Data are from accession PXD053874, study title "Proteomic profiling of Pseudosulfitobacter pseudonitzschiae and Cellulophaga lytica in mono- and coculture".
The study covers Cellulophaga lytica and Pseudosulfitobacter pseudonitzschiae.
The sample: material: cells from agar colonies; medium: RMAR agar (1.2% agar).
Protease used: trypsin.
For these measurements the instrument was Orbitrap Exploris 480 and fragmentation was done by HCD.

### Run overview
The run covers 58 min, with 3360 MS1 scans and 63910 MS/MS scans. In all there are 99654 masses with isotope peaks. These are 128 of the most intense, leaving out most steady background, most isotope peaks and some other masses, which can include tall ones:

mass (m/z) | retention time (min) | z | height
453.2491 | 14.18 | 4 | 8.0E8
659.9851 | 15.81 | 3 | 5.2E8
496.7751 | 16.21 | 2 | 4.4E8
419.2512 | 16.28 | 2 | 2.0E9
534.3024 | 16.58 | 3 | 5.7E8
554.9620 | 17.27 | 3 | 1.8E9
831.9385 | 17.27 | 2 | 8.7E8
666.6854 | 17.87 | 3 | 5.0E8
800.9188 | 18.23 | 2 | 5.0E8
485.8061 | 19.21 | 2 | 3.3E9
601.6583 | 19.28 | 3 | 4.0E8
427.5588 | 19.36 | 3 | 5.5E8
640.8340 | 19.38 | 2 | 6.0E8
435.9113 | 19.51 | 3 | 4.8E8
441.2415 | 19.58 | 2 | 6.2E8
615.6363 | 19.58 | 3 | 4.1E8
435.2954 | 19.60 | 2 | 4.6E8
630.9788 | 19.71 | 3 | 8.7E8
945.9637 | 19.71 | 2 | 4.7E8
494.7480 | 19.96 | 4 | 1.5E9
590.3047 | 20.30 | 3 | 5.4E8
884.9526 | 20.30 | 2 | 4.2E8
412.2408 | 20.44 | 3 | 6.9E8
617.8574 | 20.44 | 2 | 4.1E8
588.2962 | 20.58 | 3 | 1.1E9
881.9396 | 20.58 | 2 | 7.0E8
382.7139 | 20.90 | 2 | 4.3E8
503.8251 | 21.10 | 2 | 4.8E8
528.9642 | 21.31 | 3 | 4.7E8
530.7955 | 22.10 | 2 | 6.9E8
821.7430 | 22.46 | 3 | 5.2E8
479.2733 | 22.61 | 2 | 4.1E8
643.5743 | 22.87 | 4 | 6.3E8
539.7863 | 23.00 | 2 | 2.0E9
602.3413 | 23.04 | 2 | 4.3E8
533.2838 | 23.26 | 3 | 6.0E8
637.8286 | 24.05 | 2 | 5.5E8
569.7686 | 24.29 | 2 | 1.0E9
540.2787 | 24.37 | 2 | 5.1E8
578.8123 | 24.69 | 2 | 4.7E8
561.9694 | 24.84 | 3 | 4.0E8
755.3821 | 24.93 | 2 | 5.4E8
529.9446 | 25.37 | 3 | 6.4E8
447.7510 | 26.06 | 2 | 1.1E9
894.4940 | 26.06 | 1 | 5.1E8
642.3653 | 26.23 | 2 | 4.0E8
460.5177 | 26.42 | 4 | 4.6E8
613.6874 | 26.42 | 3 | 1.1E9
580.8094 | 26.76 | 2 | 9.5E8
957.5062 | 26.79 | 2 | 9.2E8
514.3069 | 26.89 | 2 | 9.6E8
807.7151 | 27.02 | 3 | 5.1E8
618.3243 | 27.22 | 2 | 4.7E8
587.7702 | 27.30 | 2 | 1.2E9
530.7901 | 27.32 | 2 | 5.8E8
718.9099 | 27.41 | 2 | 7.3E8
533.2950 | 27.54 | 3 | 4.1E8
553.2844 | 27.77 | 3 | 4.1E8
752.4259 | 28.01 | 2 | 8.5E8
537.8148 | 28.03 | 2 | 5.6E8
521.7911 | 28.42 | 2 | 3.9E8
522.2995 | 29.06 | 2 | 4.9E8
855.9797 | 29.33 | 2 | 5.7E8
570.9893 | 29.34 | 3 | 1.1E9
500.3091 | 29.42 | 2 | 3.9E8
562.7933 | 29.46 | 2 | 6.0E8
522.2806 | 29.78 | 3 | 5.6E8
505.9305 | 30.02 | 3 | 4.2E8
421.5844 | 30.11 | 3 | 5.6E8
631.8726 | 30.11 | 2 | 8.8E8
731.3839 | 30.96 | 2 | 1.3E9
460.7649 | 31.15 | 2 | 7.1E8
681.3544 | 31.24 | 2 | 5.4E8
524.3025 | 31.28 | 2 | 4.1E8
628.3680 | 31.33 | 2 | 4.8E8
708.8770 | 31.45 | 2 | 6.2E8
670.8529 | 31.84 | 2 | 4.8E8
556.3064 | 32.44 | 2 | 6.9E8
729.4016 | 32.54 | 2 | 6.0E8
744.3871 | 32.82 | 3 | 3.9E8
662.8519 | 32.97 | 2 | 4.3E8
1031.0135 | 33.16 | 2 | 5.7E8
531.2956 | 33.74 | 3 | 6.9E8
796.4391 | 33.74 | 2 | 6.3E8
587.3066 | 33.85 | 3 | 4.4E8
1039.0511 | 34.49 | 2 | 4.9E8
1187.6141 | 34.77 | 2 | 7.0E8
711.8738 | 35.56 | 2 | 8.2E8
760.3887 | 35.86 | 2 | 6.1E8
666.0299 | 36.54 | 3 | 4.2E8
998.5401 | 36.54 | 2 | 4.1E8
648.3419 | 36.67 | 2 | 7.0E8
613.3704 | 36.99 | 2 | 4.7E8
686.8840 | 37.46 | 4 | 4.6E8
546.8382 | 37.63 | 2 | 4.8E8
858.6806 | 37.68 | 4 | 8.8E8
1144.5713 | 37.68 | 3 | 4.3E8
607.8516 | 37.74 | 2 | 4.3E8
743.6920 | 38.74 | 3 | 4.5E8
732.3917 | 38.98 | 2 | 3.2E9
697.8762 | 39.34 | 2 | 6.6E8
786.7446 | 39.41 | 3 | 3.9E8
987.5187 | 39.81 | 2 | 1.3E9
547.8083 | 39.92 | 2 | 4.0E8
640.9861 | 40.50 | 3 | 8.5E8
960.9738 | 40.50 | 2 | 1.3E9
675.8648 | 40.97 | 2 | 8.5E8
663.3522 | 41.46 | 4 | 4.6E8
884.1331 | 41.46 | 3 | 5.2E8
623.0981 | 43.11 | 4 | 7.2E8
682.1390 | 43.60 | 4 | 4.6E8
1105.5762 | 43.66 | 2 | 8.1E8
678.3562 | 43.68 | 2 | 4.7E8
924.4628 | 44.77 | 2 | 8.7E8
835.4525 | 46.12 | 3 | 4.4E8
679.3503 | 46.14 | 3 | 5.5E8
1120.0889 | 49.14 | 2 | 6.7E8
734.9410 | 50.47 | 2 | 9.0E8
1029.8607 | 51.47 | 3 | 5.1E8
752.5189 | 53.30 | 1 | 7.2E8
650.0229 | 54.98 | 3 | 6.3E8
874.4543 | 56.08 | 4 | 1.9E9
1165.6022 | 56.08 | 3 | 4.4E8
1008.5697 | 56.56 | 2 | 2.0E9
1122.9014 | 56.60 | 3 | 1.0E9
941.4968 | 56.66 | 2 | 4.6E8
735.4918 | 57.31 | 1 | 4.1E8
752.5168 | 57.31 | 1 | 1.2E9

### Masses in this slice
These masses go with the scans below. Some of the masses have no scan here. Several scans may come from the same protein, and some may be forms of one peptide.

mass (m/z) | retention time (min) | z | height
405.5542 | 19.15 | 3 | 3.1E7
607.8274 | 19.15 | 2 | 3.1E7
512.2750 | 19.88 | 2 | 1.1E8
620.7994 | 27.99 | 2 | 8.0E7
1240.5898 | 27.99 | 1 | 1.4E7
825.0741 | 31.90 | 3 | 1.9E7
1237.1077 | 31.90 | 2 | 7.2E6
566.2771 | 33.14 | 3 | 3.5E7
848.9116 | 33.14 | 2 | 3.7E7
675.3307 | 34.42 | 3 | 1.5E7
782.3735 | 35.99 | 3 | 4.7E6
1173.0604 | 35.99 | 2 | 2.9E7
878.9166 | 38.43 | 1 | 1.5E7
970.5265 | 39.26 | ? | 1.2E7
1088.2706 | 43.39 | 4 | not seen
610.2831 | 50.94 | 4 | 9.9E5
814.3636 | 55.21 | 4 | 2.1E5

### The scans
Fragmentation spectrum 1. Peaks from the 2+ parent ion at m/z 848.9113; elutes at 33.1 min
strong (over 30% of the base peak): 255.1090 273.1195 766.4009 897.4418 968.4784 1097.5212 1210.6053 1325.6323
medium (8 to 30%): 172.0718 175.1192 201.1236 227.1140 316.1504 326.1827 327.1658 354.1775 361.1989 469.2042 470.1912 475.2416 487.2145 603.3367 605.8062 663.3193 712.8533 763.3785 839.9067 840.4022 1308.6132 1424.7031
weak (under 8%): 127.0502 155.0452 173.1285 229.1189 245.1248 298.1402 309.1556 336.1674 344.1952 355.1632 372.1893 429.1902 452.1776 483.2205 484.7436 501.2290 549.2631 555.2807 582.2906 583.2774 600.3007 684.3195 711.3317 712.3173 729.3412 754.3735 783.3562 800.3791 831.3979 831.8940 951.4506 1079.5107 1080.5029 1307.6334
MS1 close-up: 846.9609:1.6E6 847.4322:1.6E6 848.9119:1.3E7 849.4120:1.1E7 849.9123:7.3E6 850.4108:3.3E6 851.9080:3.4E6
Fragment ions: y1 +R at 175.12 | y2 +W at 361.20 | y3 +N at 475.24 | y4 +K at 603.34 | y5 +Y at 766.40 | y6 +M at 897.44 | y7 +A at 968.48 | y7 2+ at 484.74 | y8 +E at 1097.52 | y8 2+ at 549.26 | y9 +L at 1210.61 | y9 2+ at 605.81 | y10 +D at 1325.63 | y10 2+ at 663.32 | y11 +V at 1424.70 | y11 2+ at 712.85 | y12 2+ +T at 763.38 | b2 +GN at 172.07 | b3 +T at 273.12 | b4 +V at 372.19 | b5 +D at 487.21 | b6 +L at 600.30 | b7 +E at 729.34 | b8 +A at 800.38 | y7-NH3 at 951.45 | y8-H2O at 1079.51 | y8-NH3 at 1080.50 | y10-H2O at 1307.63 | y10-NH3 at 1308.61 | y12-H2O 2+ at 754.37 | b2-NH3 at 155.05 | b3-H2O at 255.11 | b4-H2O at 354.18 | b4-NH3 at 355.16 | b5-H2O at 469.20 | b5-NH3 at 470.19 | b6-H2O at 582.29 | b6-NH3 at 583.28 | b7-H2O at 711.33 | b7-NH3 at 712.32 | b8-NH3 at 783.36 | a3 at 245.12 | a4 at 344.20 | p-H2O 2+ at 839.91 | p-NH3 2+ at 840.40 | internal TV-CO at 173.13 | internal TV at 201.12 | internal DL at 229.12 | internal TVD-H2O at 298.14 | internal TVD at 316.15
Ranking:
#1 GNTVDLEAMYKNWR, 99%

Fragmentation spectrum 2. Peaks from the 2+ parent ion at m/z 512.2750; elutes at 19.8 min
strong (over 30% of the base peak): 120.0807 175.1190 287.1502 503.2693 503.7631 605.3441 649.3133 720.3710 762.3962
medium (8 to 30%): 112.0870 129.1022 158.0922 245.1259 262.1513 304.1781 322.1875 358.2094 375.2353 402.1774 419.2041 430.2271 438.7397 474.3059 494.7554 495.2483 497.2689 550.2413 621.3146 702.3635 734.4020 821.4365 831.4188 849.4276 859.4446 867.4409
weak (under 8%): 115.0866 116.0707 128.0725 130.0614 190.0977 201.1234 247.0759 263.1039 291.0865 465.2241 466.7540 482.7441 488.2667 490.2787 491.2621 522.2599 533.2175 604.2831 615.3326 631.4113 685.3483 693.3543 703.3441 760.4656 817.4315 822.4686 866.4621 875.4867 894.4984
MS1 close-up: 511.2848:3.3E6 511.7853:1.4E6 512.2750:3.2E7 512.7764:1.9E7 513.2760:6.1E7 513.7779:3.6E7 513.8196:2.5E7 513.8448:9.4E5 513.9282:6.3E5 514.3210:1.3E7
Fragment ions: y1 +R at 175.12 | y2 +S at 262.15 | y3 +L at 375.24 | y4 +V at 474.31 | y5 +M at 605.34 | y6 +D at 720.37 | y7 2+ +R at 438.74 | b2 +FR at 304.18 | b3 +D at 419.20 | b4 +M at 550.24 | b5 +V at 649.31 | b6 +L at 762.40 | b7 +S at 849.43 | y1-NH3 at 158.09 | y2-NH3 at 245.13 | y3-NH3 at 358.21 | y6-H2O at 702.36 | y6-NH3 at 703.34 | y7-NH3 at 859.44 | y7-NH3 2+ at 430.23 | b2-NH3 at 287.15 | b3-NH3 at 402.18 | b4-NH3 at 533.22 | b7-H2O at 831.42 | a5 at 621.31 | a6 at 734.40 | a7 at 821.44 | p-H2O 2+ at 503.27 | p-NH3 2+ at 503.76 | internal LS at 201.12 | internal DM at 247.08 | immonium R-NH3 at 112.09 | immonium F at 120.08
Ranking:
#1 FRDMVLSR, 99%

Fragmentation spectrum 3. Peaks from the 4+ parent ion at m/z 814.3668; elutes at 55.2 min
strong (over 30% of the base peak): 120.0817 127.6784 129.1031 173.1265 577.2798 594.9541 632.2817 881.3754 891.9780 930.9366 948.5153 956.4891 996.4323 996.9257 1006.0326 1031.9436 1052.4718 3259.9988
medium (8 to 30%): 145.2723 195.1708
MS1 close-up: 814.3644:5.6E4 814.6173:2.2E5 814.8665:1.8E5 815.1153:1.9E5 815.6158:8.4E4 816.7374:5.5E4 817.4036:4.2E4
Fragment ions: nothing assigned
Ranking: not identified

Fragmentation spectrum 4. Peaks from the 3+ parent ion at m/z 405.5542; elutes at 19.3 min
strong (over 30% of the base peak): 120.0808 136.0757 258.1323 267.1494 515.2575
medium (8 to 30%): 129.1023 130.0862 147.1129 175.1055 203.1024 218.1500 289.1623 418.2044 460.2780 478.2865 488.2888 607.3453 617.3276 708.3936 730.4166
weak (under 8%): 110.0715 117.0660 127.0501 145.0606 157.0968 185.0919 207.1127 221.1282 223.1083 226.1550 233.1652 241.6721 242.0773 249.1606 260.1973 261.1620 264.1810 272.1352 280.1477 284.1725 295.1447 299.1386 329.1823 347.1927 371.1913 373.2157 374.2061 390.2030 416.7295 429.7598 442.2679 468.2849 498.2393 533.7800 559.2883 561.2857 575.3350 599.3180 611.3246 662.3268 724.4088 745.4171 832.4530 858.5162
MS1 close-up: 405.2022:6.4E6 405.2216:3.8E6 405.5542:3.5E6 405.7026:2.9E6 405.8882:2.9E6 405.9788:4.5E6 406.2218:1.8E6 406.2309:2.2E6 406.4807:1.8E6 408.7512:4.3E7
Fragment ions: y1 +K at 147.11 | y2 +L at 260.20 | y4 +PM at 488.29 | y5 +E at 617.33 | y6 +I at 730.42 | y7 +K at 858.52 | y7 2+ at 429.76 | y8 2+ +P at 478.29 | b2 +GS at 145.06 | y1-H2O at 129.10 | y1-NH3 at 130.09 | y5-H2O at 599.32 | b2-H2O at 127.05 | b3-H2O at 242.08 | a2 at 117.07
Ranking:
#1 GSDPKIEPMLK, 99%

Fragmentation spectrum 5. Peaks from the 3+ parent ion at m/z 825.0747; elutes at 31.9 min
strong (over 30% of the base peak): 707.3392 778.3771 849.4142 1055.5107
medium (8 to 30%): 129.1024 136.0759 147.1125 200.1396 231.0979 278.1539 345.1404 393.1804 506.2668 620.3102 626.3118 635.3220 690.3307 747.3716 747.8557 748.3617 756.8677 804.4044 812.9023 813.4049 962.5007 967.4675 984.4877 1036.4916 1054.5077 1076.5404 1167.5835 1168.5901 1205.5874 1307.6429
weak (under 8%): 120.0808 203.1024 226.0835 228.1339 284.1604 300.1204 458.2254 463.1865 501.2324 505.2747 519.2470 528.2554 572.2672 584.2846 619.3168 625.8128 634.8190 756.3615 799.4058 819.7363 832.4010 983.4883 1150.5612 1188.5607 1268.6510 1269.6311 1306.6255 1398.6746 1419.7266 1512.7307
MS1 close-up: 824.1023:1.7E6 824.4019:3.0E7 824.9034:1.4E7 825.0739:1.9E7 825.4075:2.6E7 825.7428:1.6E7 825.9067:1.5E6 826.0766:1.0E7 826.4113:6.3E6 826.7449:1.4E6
Fragment ions: y1 +K at 147.11 | y2 +M at 278.15 | y3 +D at 393.18 | y4 +L at 506.27 | y5 +N at 620.31 | y6 +S at 707.34 | y7 +A at 778.38 | y8 +A at 849.41 | y9 +L at 962.50 | y10 +N at 1076.54 | y11 +E at 1205.59 | y12 +T at 1306.63 | y13 +L at 1419.73 | b2 +KA at 200.14 | b5 +GTF at 505.27 | b6 +N at 619.32 | b7 +Q at 747.37 | b8 +G at 804.40 | b9 +Y at 967.47 | b10 +S at 1054.51 | b11 +L at 1167.58 | b12 2+ +T at 634.82 | b14 2+ +EN at 756.36 | b15 2+ +L at 812.90 | b19 2+ at 984.49 | y1-H2O at 129.10 | y8-NH3 at 832.40 | y11-NH3 at 1188.56 | b3-H2O 2+ at 120.08 | b10-H2O at 1036.49 | b10-NH3 2+ at 519.25 | b11-NH3 at 1150.56 | b12-H2O 2+ at 625.81 | b12-NH3 2+ at 626.31 | b13-H2O 2+ at 690.33 | b14-NH3 2+ at 747.86 | internal TE-CO at 203.10 | internal NL at 228.13 | internal TE at 231.10 | internal TEN at 345.14 | internal LTEN at 458.23 | immonium Y at 136.08 | b14-NH3 2+ isotope at 748.36 | b14 2+ isotope at 756.87 | b15 2+ isotope at 813.40 | b10 isotope at 1055.51 | b11 isotope at 1168.59
Ranking:
#1 KAGTFNQGYSLTENLAASNLDMK, 99%

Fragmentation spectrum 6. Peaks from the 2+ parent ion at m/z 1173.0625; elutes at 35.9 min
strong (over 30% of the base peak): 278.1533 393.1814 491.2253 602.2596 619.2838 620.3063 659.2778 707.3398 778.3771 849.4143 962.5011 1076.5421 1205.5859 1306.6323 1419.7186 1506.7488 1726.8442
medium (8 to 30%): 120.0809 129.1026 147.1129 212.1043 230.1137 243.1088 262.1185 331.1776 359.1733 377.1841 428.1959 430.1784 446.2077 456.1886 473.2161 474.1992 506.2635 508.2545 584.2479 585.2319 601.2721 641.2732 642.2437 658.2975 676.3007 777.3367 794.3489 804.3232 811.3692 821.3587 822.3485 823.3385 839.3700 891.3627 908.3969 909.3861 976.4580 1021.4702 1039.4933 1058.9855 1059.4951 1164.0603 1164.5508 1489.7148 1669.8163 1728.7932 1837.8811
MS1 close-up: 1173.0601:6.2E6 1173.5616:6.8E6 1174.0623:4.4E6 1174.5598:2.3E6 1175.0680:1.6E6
Relative to scan 5, the neutral mass is about 128.09 Da lighter. Recurring here: that scan's y6, y7, y8, y9, y10, y11, y12 and y13. Moved by the same mass: scan 5's b5 to 377.18 (b4 here), b6 to 491.23 (b5 here), b7 to 619.28 (b6 here), b8 to 676.30 (b7 here), b9 to 839.37 (b8 here).
Fragment ions: y1 +K at 147.11 | y2 +M at 278.15 | y3 +D at 393.18 | y4 +L at 506.26 | y5 +N at 620.31 | y6 +S at 707.34 | y7 +A at 778.38 | y8 +A at 849.41 | y9 +L at 962.50 | y10 +N at 1076.54 | y11 +E at 1205.59 | y12 +T at 1306.63 | y13 +L at 1419.72 | y14 +S at 1506.75 | y15 +Y at 1669.82 | y16 +G at 1726.84 | b3 +AGT at 230.11 | b4 +F at 377.18 | b5 +N at 491.23 | b6 +Q at 619.28 | b7 +G at 676.30 | b8 +Y at 839.37 | b10 +SL at 1039.49 | y1-H2O at 129.10 | y14-NH3 at 1489.71 | y17-NH3 at 1837.88 | y18-NH3 2+ at 976.46 | b3-H2O at 212.10 | b4-H2O at 359.17 | b5-H2O at 473.22 | b5-NH3 at 474.20 | b6-H2O at 601.27 | b6-NH3 at 602.26 | b7-H2O at 658.30 | b7-NH3 at 659.28 | b8-H2O at 821.36 | b8-NH3 at 822.35 | b9-H2O at 908.40 | b10-H2O at 1021.47 | a8 at 811.37 | p-H2O 2+ at 1164.06 | p-NH3 2+ at 1164.55 | internal NQ at 243.11 | internal FN at 262.12 | immonium F at 120.08
Ranking:
#1 AGTFNQGYSLTENLAASNLDMK, 99%

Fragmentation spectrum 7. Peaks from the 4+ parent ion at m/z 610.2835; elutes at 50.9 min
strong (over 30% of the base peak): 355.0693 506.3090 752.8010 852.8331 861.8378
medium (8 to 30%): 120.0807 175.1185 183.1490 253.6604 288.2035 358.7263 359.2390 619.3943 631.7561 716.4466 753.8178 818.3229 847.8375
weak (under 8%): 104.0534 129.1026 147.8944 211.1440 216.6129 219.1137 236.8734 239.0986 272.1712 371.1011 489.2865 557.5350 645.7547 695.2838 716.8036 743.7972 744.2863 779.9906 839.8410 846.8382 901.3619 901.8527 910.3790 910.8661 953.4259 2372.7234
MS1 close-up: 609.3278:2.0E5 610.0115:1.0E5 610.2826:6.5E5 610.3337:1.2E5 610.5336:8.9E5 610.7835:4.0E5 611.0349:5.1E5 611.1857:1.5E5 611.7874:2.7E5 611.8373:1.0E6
Fragment ions: nothing assigned
Ranking: no peptide assigned

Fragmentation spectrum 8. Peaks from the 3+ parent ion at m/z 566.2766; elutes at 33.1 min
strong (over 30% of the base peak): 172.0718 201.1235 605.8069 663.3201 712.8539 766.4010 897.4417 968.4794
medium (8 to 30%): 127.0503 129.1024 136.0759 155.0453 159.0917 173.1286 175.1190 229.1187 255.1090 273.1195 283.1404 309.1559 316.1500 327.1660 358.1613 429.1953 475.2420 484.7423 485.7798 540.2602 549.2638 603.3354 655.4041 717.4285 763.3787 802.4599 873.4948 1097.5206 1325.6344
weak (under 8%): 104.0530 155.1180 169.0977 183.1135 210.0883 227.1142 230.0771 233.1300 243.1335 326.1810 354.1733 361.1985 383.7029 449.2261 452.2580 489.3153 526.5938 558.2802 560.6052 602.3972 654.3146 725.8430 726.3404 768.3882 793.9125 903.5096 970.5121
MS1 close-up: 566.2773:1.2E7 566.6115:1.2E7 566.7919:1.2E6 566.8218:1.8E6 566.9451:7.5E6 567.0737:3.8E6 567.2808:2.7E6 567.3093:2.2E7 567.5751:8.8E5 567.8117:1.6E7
The same neutral mass as scan 1, in a different charge state and at about the same time. Recurring here: scan 1's y7 2+, y8, y8 2+, y9 2+, y10, y10 2+, y11 2+ and y12 2+.
Fragment ions: y1 +R at 175.12 | y2 +W at 361.20 | y3 +N at 475.24 | y4 +K at 603.34 | y5 +Y at 766.40 | y5 2+ at 383.70 | y6 +M at 897.44 | y6 2+ at 449.23 | y7 +A at 968.48 | y7 2+ at 484.74 | y8 +E at 1097.52 | y8 2+ at 549.26 | y9 2+ +L at 605.81 | y10 +D at 1325.63 | y10 2+ at 663.32 | y11 2+ +V at 712.85 | y12 2+ +T at 763.38 | b2 +GN at 172.07 | b3 +T at 273.12 | y8-H2O 2+ at 540.26 | y10-H2O 2+ at 654.31 | b2-NH3 at 155.05 | b3-H2O at 255.11 | b4-H2O at 354.17 | p-NH3 3+ at 560.61 | internal TV-CO at 173.13 | internal TV-H2O at 183.11 | internal TV at 201.12 | internal DL at 229.12 | internal LE at 243.13 | internal TVD at 316.15 | internal DLE at 358.16 | internal DLEA at 429.20 | immonium M at 104.05 | immonium Y at 136.08 | immonium W at 159.09
Ranking:
#1 GNTVDLEAMYKNWR, 99%

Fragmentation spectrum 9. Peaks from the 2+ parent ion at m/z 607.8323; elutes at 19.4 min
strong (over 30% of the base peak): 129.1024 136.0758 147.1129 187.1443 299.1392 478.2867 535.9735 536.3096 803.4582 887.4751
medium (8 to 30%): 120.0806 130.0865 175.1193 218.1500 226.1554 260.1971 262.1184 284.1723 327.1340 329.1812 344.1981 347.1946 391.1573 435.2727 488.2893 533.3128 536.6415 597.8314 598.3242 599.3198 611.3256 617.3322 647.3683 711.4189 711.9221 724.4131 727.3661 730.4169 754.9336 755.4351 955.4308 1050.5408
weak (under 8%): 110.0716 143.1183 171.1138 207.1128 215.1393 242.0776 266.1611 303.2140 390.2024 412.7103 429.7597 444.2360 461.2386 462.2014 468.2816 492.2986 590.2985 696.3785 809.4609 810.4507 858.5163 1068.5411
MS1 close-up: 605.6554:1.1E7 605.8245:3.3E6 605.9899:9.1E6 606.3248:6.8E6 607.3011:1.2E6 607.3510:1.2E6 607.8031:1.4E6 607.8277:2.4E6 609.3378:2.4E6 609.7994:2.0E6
Same neutral mass as scan 4, at another charge and at about the same time. The peaks in common include that scan's y1, y2, y4, y5, y6, y7, y7 2+ and y8 2+.
Fragment ions: y1 +K at 147.11 | y2 +L at 260.20 | y4 +PM at 488.29 | y5 +E at 617.33 | y6 +I at 730.42 | y7 +K at 858.52 | y7 2+ at 429.76 | y8 2+ +P at 478.29 | b6 at 598.32 | b7 +E at 727.37 | b8 2+ +P at 412.71 | b10 +ML at 1068.54 | y1-H2O at 129.10 | y1-NH3 at 130.09 | b3-H2O at 242.08 | internal PKIE at 468.28 | internal PKIEPM at 696.38
Ranking:
#1 GSDPKIEPMLK, 90%
Probable co-eluting peptide: YYYLNNVHK (2+, m/z 607.30): y2 at 284.17 | b2 at 327.13 | y5 at 611.33 | y6 at 724.41 | y7 at 887.48 | y8 at 1050.54

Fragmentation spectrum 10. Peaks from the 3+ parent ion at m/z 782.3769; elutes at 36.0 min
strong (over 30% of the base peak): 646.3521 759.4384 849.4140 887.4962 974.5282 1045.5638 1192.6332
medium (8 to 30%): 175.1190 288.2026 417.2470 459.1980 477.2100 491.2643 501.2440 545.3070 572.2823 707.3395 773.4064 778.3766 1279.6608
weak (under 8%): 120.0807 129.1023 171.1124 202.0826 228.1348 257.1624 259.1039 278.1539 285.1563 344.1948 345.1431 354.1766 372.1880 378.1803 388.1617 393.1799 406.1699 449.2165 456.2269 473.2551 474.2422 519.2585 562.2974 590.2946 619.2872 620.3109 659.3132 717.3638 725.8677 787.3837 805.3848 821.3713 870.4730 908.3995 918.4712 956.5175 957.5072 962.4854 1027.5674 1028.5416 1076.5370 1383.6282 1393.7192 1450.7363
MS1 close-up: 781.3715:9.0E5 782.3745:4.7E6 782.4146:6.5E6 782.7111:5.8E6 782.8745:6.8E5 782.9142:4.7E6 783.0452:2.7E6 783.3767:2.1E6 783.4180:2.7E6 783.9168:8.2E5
The same neutral mass as scan 6, at another charge and at about the same time. Recurring here: that scan's y2, y3, y5, y6, y7, y8, y9 and y10.
Fragment ions: y2 +MK at 278.15 | y3 +D at 393.18 | y5 +NL at 620.31 | y6 +S at 707.34 | y6 2+ at 354.18 | y7 +A at 778.38 | y8 +A at 849.41 | y9 +L at 962.49 | y10 +N at 1076.54 | b6 at 619.29 | b13 at 1383.63 | y1-H2O at 129.10 | b8-H2O at 821.37 | b9-H2O at 908.40 | immonium F at 120.08
Ranking:
#1 AGTFNQGYSLTENLAASNLDMK, 90%
Probable co-eluting peptide: LGGGSFASQLTQELR (2+, m/z 782.41): b2 at 171.11 | y1 at 175.12 | b3 at 228.13 | b4 at 285.16 | y2 at 288.20 | b5 at 372.19 | y3 at 417.25 | b6 at 519.26 | y4 at 545.31 | b7 at 590.29 | y5 at 646.35 | y6 at 759.44 | b9 at 805.38 | y7 at 887.50 | b10 at 918.47 | y8 at 974.53 | y9 at 1045.56 | y10 at 1192.63 | y11 at 1279.66 | y14 at 1450.74

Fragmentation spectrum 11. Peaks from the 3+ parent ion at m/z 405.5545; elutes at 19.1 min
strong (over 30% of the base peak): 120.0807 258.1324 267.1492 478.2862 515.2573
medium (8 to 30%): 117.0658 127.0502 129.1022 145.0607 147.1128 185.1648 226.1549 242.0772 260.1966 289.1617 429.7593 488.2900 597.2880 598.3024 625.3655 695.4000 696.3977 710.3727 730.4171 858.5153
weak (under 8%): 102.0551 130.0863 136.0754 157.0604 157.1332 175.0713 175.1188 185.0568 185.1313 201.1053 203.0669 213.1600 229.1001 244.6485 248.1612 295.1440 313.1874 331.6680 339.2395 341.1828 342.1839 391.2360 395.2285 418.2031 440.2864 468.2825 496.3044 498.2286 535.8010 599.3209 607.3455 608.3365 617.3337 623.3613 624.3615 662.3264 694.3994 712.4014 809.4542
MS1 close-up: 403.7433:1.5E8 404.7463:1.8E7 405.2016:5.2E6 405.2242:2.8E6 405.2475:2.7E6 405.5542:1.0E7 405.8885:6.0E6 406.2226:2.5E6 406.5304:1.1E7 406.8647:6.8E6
The same precursor as scan 4 and at about the same time. Shared peaks include that scan's y1, y2, y4, y5, y6, y7, y7 2+ and y8 2+.
Fragment ions: y1 +K at 147.11 | y2 +L at 260.20 | y3 +M at 391.24 | y4 +P at 488.29 | y4 2+ at 244.65 | y5 +E at 617.33 | y6 +I at 730.42 | y7 +K at 858.52 | y7 2+ at 429.76 | y8 2+ +P at 478.29 | y9 2+ +D at 535.80 | b2 +GS at 145.06 | y1-H2O at 129.10 | y1-NH3 at 130.09 | y5-H2O at 599.32 | y6-H2O at 712.40 | b2-H2O at 127.05 | b3-H2O at 242.08 | a2 at 117.07 | internal PKI at 339.24 | internal DPK at 341.18 | internal PML at 342.18 | internal PKIE at 468.28 | immonium E at 102.06
Ranking:
#1 GSDPKIEPMLK, 99%

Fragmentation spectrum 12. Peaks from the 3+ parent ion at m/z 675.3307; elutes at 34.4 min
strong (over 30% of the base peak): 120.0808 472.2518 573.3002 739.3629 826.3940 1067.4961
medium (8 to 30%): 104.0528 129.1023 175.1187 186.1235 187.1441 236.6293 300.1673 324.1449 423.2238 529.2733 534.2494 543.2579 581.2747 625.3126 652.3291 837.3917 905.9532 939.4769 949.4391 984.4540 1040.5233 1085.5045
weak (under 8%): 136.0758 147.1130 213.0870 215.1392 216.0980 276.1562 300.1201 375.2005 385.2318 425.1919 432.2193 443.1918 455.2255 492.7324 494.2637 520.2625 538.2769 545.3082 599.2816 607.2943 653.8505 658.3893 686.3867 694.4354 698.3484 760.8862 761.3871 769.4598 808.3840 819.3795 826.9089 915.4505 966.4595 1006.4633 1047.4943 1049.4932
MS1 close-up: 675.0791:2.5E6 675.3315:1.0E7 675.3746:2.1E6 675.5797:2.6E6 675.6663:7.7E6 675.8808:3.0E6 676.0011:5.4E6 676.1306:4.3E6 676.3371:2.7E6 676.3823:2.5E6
Fragment ions: y1 +K at 147.11 | y2 +E at 276.16 | y3 +F at 423.22 | y4 +A at 494.26 | y6 +AS at 652.33 | y7 +S at 739.36 | y8 +S at 826.39 | y9 +I at 939.48 | y10 +T at 1040.52 | b2 +WH at 324.14 | b3 +T at 425.19 | b4 +I at 538.28 | b5 +S at 625.31 | b7 +PD at 837.39 | b8 +F at 984.45 | b8 2+ at 492.73 | b9 +T at 1085.50 | b9 2+ at 543.26 | y1-H2O at 129.10 | y8-H2O at 808.38 | b4-H2O at 520.26 | b5-H2O at 607.29 | b7-H2O at 819.38 | b9-H2O at 1067.50 | b9-H2O 2+ at 534.25 | internal TI-CO at 187.14 | internal PD at 213.09 | internal TI at 215.14 | internal SPD at 300.12 | immonium F at 120.08
Ranking:
#1 WHTISPDFTISSASAFEK, 99%

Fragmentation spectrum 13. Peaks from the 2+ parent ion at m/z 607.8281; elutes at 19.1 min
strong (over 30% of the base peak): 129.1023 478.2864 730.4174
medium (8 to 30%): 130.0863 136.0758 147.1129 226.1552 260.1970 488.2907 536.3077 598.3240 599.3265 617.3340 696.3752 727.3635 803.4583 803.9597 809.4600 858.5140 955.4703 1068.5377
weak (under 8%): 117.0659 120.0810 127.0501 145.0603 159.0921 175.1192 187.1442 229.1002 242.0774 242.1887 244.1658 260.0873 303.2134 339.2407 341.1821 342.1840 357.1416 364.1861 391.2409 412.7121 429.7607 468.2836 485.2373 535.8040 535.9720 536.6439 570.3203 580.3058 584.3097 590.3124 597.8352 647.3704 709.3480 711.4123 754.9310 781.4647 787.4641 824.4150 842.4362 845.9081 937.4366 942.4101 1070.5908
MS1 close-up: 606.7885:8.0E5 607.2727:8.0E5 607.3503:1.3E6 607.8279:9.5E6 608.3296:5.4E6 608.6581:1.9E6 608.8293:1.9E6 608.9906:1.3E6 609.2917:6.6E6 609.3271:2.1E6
Same neutral mass as scan 11, at another charge and at about the same time. Shared peaks include scan 11's y3, y4, y5, y6, y7, y7 2+, y8 2+ and y9 2+.
Fragment ions: y1 +K at 147.11 | y2 +L at 260.20 | y3 +M at 391.24 | y4 +P at 488.29 | y5 +E at 617.33 | y6 +I at 730.42 | y7 +K at 858.51 | y7 2+ at 429.76 | y8 2+ +P at 478.29 | y9 +D at 1070.59 | y9 2+ at 535.80 | b2 +GS at 145.06 | b3 +D at 260.09 | b4 +P at 357.14 | b5 +K at 485.24 | b6 +I at 598.32 | b7 +E at 727.36 | b7 2+ at 364.19 | b8 +P at 824.42 | b8 2+ at 412.71 | b10 +ML at 1068.54 | y1-H2O at 129.10 | y1-NH3 at 130.09 | y2-H2O at 242.19 | y5-H2O at 599.33 | b2-H2O at 127.05 | b3-H2O at 242.08 | b6-H2O at 580.31 | b7-H2O at 709.35 | b9-H2O at 937.44 | a2 at 117.07 | internal PK at 226.16 | internal PM at 229.10 | internal PKI at 339.24 | internal DPK at 341.18 | internal PML at 342.18 | internal PKIE at 468.28 | internal PKIEPM at 696.38
Ranking:
#1 GSDPKIEPMLK, 99%

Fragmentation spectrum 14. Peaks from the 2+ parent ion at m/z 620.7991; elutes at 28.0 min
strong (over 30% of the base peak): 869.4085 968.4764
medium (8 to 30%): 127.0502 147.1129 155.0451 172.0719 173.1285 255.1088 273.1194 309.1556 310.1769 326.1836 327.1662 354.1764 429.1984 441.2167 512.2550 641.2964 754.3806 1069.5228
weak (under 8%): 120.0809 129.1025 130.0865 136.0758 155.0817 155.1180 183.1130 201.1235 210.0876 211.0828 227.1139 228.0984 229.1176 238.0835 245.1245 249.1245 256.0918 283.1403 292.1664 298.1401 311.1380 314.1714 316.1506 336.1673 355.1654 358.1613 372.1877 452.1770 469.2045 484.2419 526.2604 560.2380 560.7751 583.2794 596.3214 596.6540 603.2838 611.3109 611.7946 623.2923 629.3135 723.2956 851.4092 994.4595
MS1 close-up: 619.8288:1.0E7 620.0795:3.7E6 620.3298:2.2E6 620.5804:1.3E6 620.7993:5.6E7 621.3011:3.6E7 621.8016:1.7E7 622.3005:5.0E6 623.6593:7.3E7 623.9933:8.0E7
Against scan 8, this peptide measures about 456.22 Da lighter. The peaks in common include that scan's b2 and b3. Shifted by that mass: that scan's y4 to 147.11 (y1 here), y5 to 310.18 (y2 here), y6 to 441.22 (y3 here), y7 to 512.26 (y4 here), y8 to 641.30 (y5 here).
Fragment ions: y1 +K at 147.11 | y2 +Y at 310.18 | y3 +M at 441.22 | y4 +A at 512.26 | y5 +E at 641.30 | y6 +L at 754.38 | y7 +D at 869.41 | y8 +V at 968.48 | y9 +T at 1069.52 | b2 +GN at 172.07 | b3 +T at 273.12 | b4 +V at 372.19 | y1-H2O at 129.10 | y1-NH3 at 130.09 | y2-H2O at 292.17 | y5-H2O at 623.29 | y9-H2O 2+ at 526.26 | b2-NH3 at 155.05 | b3-H2O at 255.11 | b3-NH3 at 256.09 | b4-H2O at 354.18 | b4-NH3 at 355.17 | b5-H2O at 469.20 | a3 at 245.12 | p-H2O 2+ at 611.79 | internal TV-CO at 173.13 | internal TV-H2O at 183.11 | internal TV at 201.12 | internal DL at 229.12 | internal TVD-H2O at 298.14 | internal LEA at 314.17 | internal TVD at 316.15 | internal DLE at 358.16 | internal DLEA at 429.20 | immonium Y at 136.08
Ranking:
#1 GNTVDLEAMYK, 99%

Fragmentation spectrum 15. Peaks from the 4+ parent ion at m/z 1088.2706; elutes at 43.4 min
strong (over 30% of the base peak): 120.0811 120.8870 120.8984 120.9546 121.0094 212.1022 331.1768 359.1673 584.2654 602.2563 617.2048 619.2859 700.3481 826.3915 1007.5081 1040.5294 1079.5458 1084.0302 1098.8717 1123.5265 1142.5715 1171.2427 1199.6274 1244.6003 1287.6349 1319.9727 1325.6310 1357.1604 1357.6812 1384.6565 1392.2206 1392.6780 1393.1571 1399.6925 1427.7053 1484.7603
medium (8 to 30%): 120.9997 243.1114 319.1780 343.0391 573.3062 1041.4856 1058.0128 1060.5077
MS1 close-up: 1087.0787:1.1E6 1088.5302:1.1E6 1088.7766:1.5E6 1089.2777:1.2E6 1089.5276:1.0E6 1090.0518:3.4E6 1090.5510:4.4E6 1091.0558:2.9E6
Fragment ions: y8 at 826.39 | y10 +TI at 1040.53 | y13 +PDF at 1399.69 | y13 2+ at 700.35 | y26 2+ at 1427.71 | y32 3+ at 1171.24 | y34 3+ +GY at 1244.60 | b6 at 619.29 | b24 2+ at 1325.63 | b3-H2O at 212.10 | b4-H2O at 359.17 | b6-NH3 at 602.26 | b11-NH3 at 1123.53 | p-NH3 4+ at 1084.03 | immonium F at 120.08
Ranking:
#1 AGTFNQGYSLTENLAASNLDMKWHTISPDFTISSASAFEK, 60%

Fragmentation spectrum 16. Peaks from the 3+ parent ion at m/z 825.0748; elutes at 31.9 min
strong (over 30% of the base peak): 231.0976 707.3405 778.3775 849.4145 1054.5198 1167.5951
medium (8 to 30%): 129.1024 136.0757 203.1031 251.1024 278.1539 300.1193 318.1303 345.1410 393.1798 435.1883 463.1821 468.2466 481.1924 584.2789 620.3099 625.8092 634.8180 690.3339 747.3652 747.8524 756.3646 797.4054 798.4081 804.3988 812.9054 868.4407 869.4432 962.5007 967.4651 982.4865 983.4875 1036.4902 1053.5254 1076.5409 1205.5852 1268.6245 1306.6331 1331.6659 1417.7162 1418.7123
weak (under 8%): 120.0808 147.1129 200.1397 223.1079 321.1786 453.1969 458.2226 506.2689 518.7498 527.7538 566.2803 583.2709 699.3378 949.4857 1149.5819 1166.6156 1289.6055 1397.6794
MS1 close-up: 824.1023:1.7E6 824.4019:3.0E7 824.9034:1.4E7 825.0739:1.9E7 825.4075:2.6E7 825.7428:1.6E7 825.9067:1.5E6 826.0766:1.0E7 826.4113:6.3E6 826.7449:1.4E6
The same precursor as scan 5 and at about the same time. Recurring here: that scan's y5, y6, y7, y8, y9, y10, y11 and y12.
Fragment ions: y1 +K at 147.11 | y2 +M at 278.15 | y3 +D at 393.18 | y4 +L at 506.27 | y5 +N at 620.31 | y6 +S at 707.34 | y7 +A at 778.38 | y8 +A at 849.41 | y9 +L at 962.50 | y10 +N at 1076.54 | y11 +E at 1205.59 | y12 +T at 1306.63 | b2 +KA at 200.14 | b8 at 804.40 | b9 +Y at 967.47 | b10 2+ +S at 527.75 | b11 +L at 1167.60 | b12 +T at 1268.62 | b12 2+ at 634.82 | b13 +E at 1397.68 | b13 2+ at 699.34 | b14 2+ +N at 756.36 | b15 2+ +L at 812.91 | y1-H2O at 129.10 | y12-NH3 at 1289.61 | b3-H2O 2+ at 120.08 | b10-H2O at 1036.49 | b10-H2O 2+ at 518.75 | b11-H2O at 1149.58 | b12-H2O 2+ at 625.81 | b13-H2O 2+ at 690.33 | b14-NH3 2+ at 747.85 | internal YS-CO at 223.11 | internal YS at 251.10 | internal TEN at 345.14 | internal LTEN at 458.22 | immonium Y at 136.08
Ranking:
#1 KAGTFNQGYSLTENLAASNLDMK, 99%
Probable co-eluting peptide: TESYIANATLDFSSK (2+, m/z 823.90): b2 at 231.10 | b3 at 318.13 | y3 at 321.18 | y4 at 468.25 | b4 at 481.19 | y5 at 583.27 | y7 at 797.41 | y8 at 868.44 | y9 at 982.49 | y10 at 1053.53

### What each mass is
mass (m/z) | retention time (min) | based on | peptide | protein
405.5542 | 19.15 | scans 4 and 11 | GSDPKIEPMLK | Dipeptidyl carboxypeptidase (F0RBL3)
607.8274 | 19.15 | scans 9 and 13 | GSDPKIEPMLK | Dipeptidyl carboxypeptidase (F0RBL3)
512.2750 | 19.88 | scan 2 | FRDMVLSR | Dipeptidyl carboxypeptidase (F0RBL3)
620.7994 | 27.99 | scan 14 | GNTVDLEAMYK | Dipeptidyl carboxypeptidase (F0RBL3)
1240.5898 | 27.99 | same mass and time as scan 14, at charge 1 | GNTVDLEAMYK | Dipeptidyl carboxypeptidase (F0RBL3)
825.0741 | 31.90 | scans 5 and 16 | KAGTFNQGYSLTENLAASNLDMK | Dipeptidyl carboxypeptidase (F0RBL3)
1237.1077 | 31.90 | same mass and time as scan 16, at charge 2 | KAGTFNQGYSLTENLAASNLDMK | Dipeptidyl carboxypeptidase (F0RBL3)
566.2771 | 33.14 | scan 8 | GNTVDLEAMYKNWR | Dipeptidyl carboxypeptidase (F0RBL3)
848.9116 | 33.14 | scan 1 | GNTVDLEAMYKNWR | Dipeptidyl carboxypeptidase (F0RBL3)
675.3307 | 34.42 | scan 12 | WHTISPDFTISSASAFEK | Dipeptidyl carboxypeptidase (F0RBL3)
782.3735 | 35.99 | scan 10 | AGTFNQGYSLTENLAASNLDMK | Dipeptidyl carboxypeptidase (F0RBL3)
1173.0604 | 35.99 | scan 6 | AGTFNQGYSLTENLAASNLDMK | Dipeptidyl carboxypeptidase (F0RBL3)
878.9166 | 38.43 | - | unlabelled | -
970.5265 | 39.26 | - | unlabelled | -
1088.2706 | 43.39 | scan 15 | AGTFNQGYSLTENLAASNLDMKWHTISPDFTISSASAFEK (uncertain) | Dipeptidyl carboxypeptidase (F0RBL3), if the peptide is right
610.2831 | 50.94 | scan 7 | unlabelled | -
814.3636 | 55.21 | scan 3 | unlabelled | -

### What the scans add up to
- Scans 1, 2, 4, 5, 6, 8, 9, 10, 11, 12, 13, 14 and 16: 7 peptides of Dipeptidyl carboxypeptidase (Celly_2846, F0RBL3). These scans cover residues 564-604 and 670-702 of its 707 residues. Scan 15 may belong here too.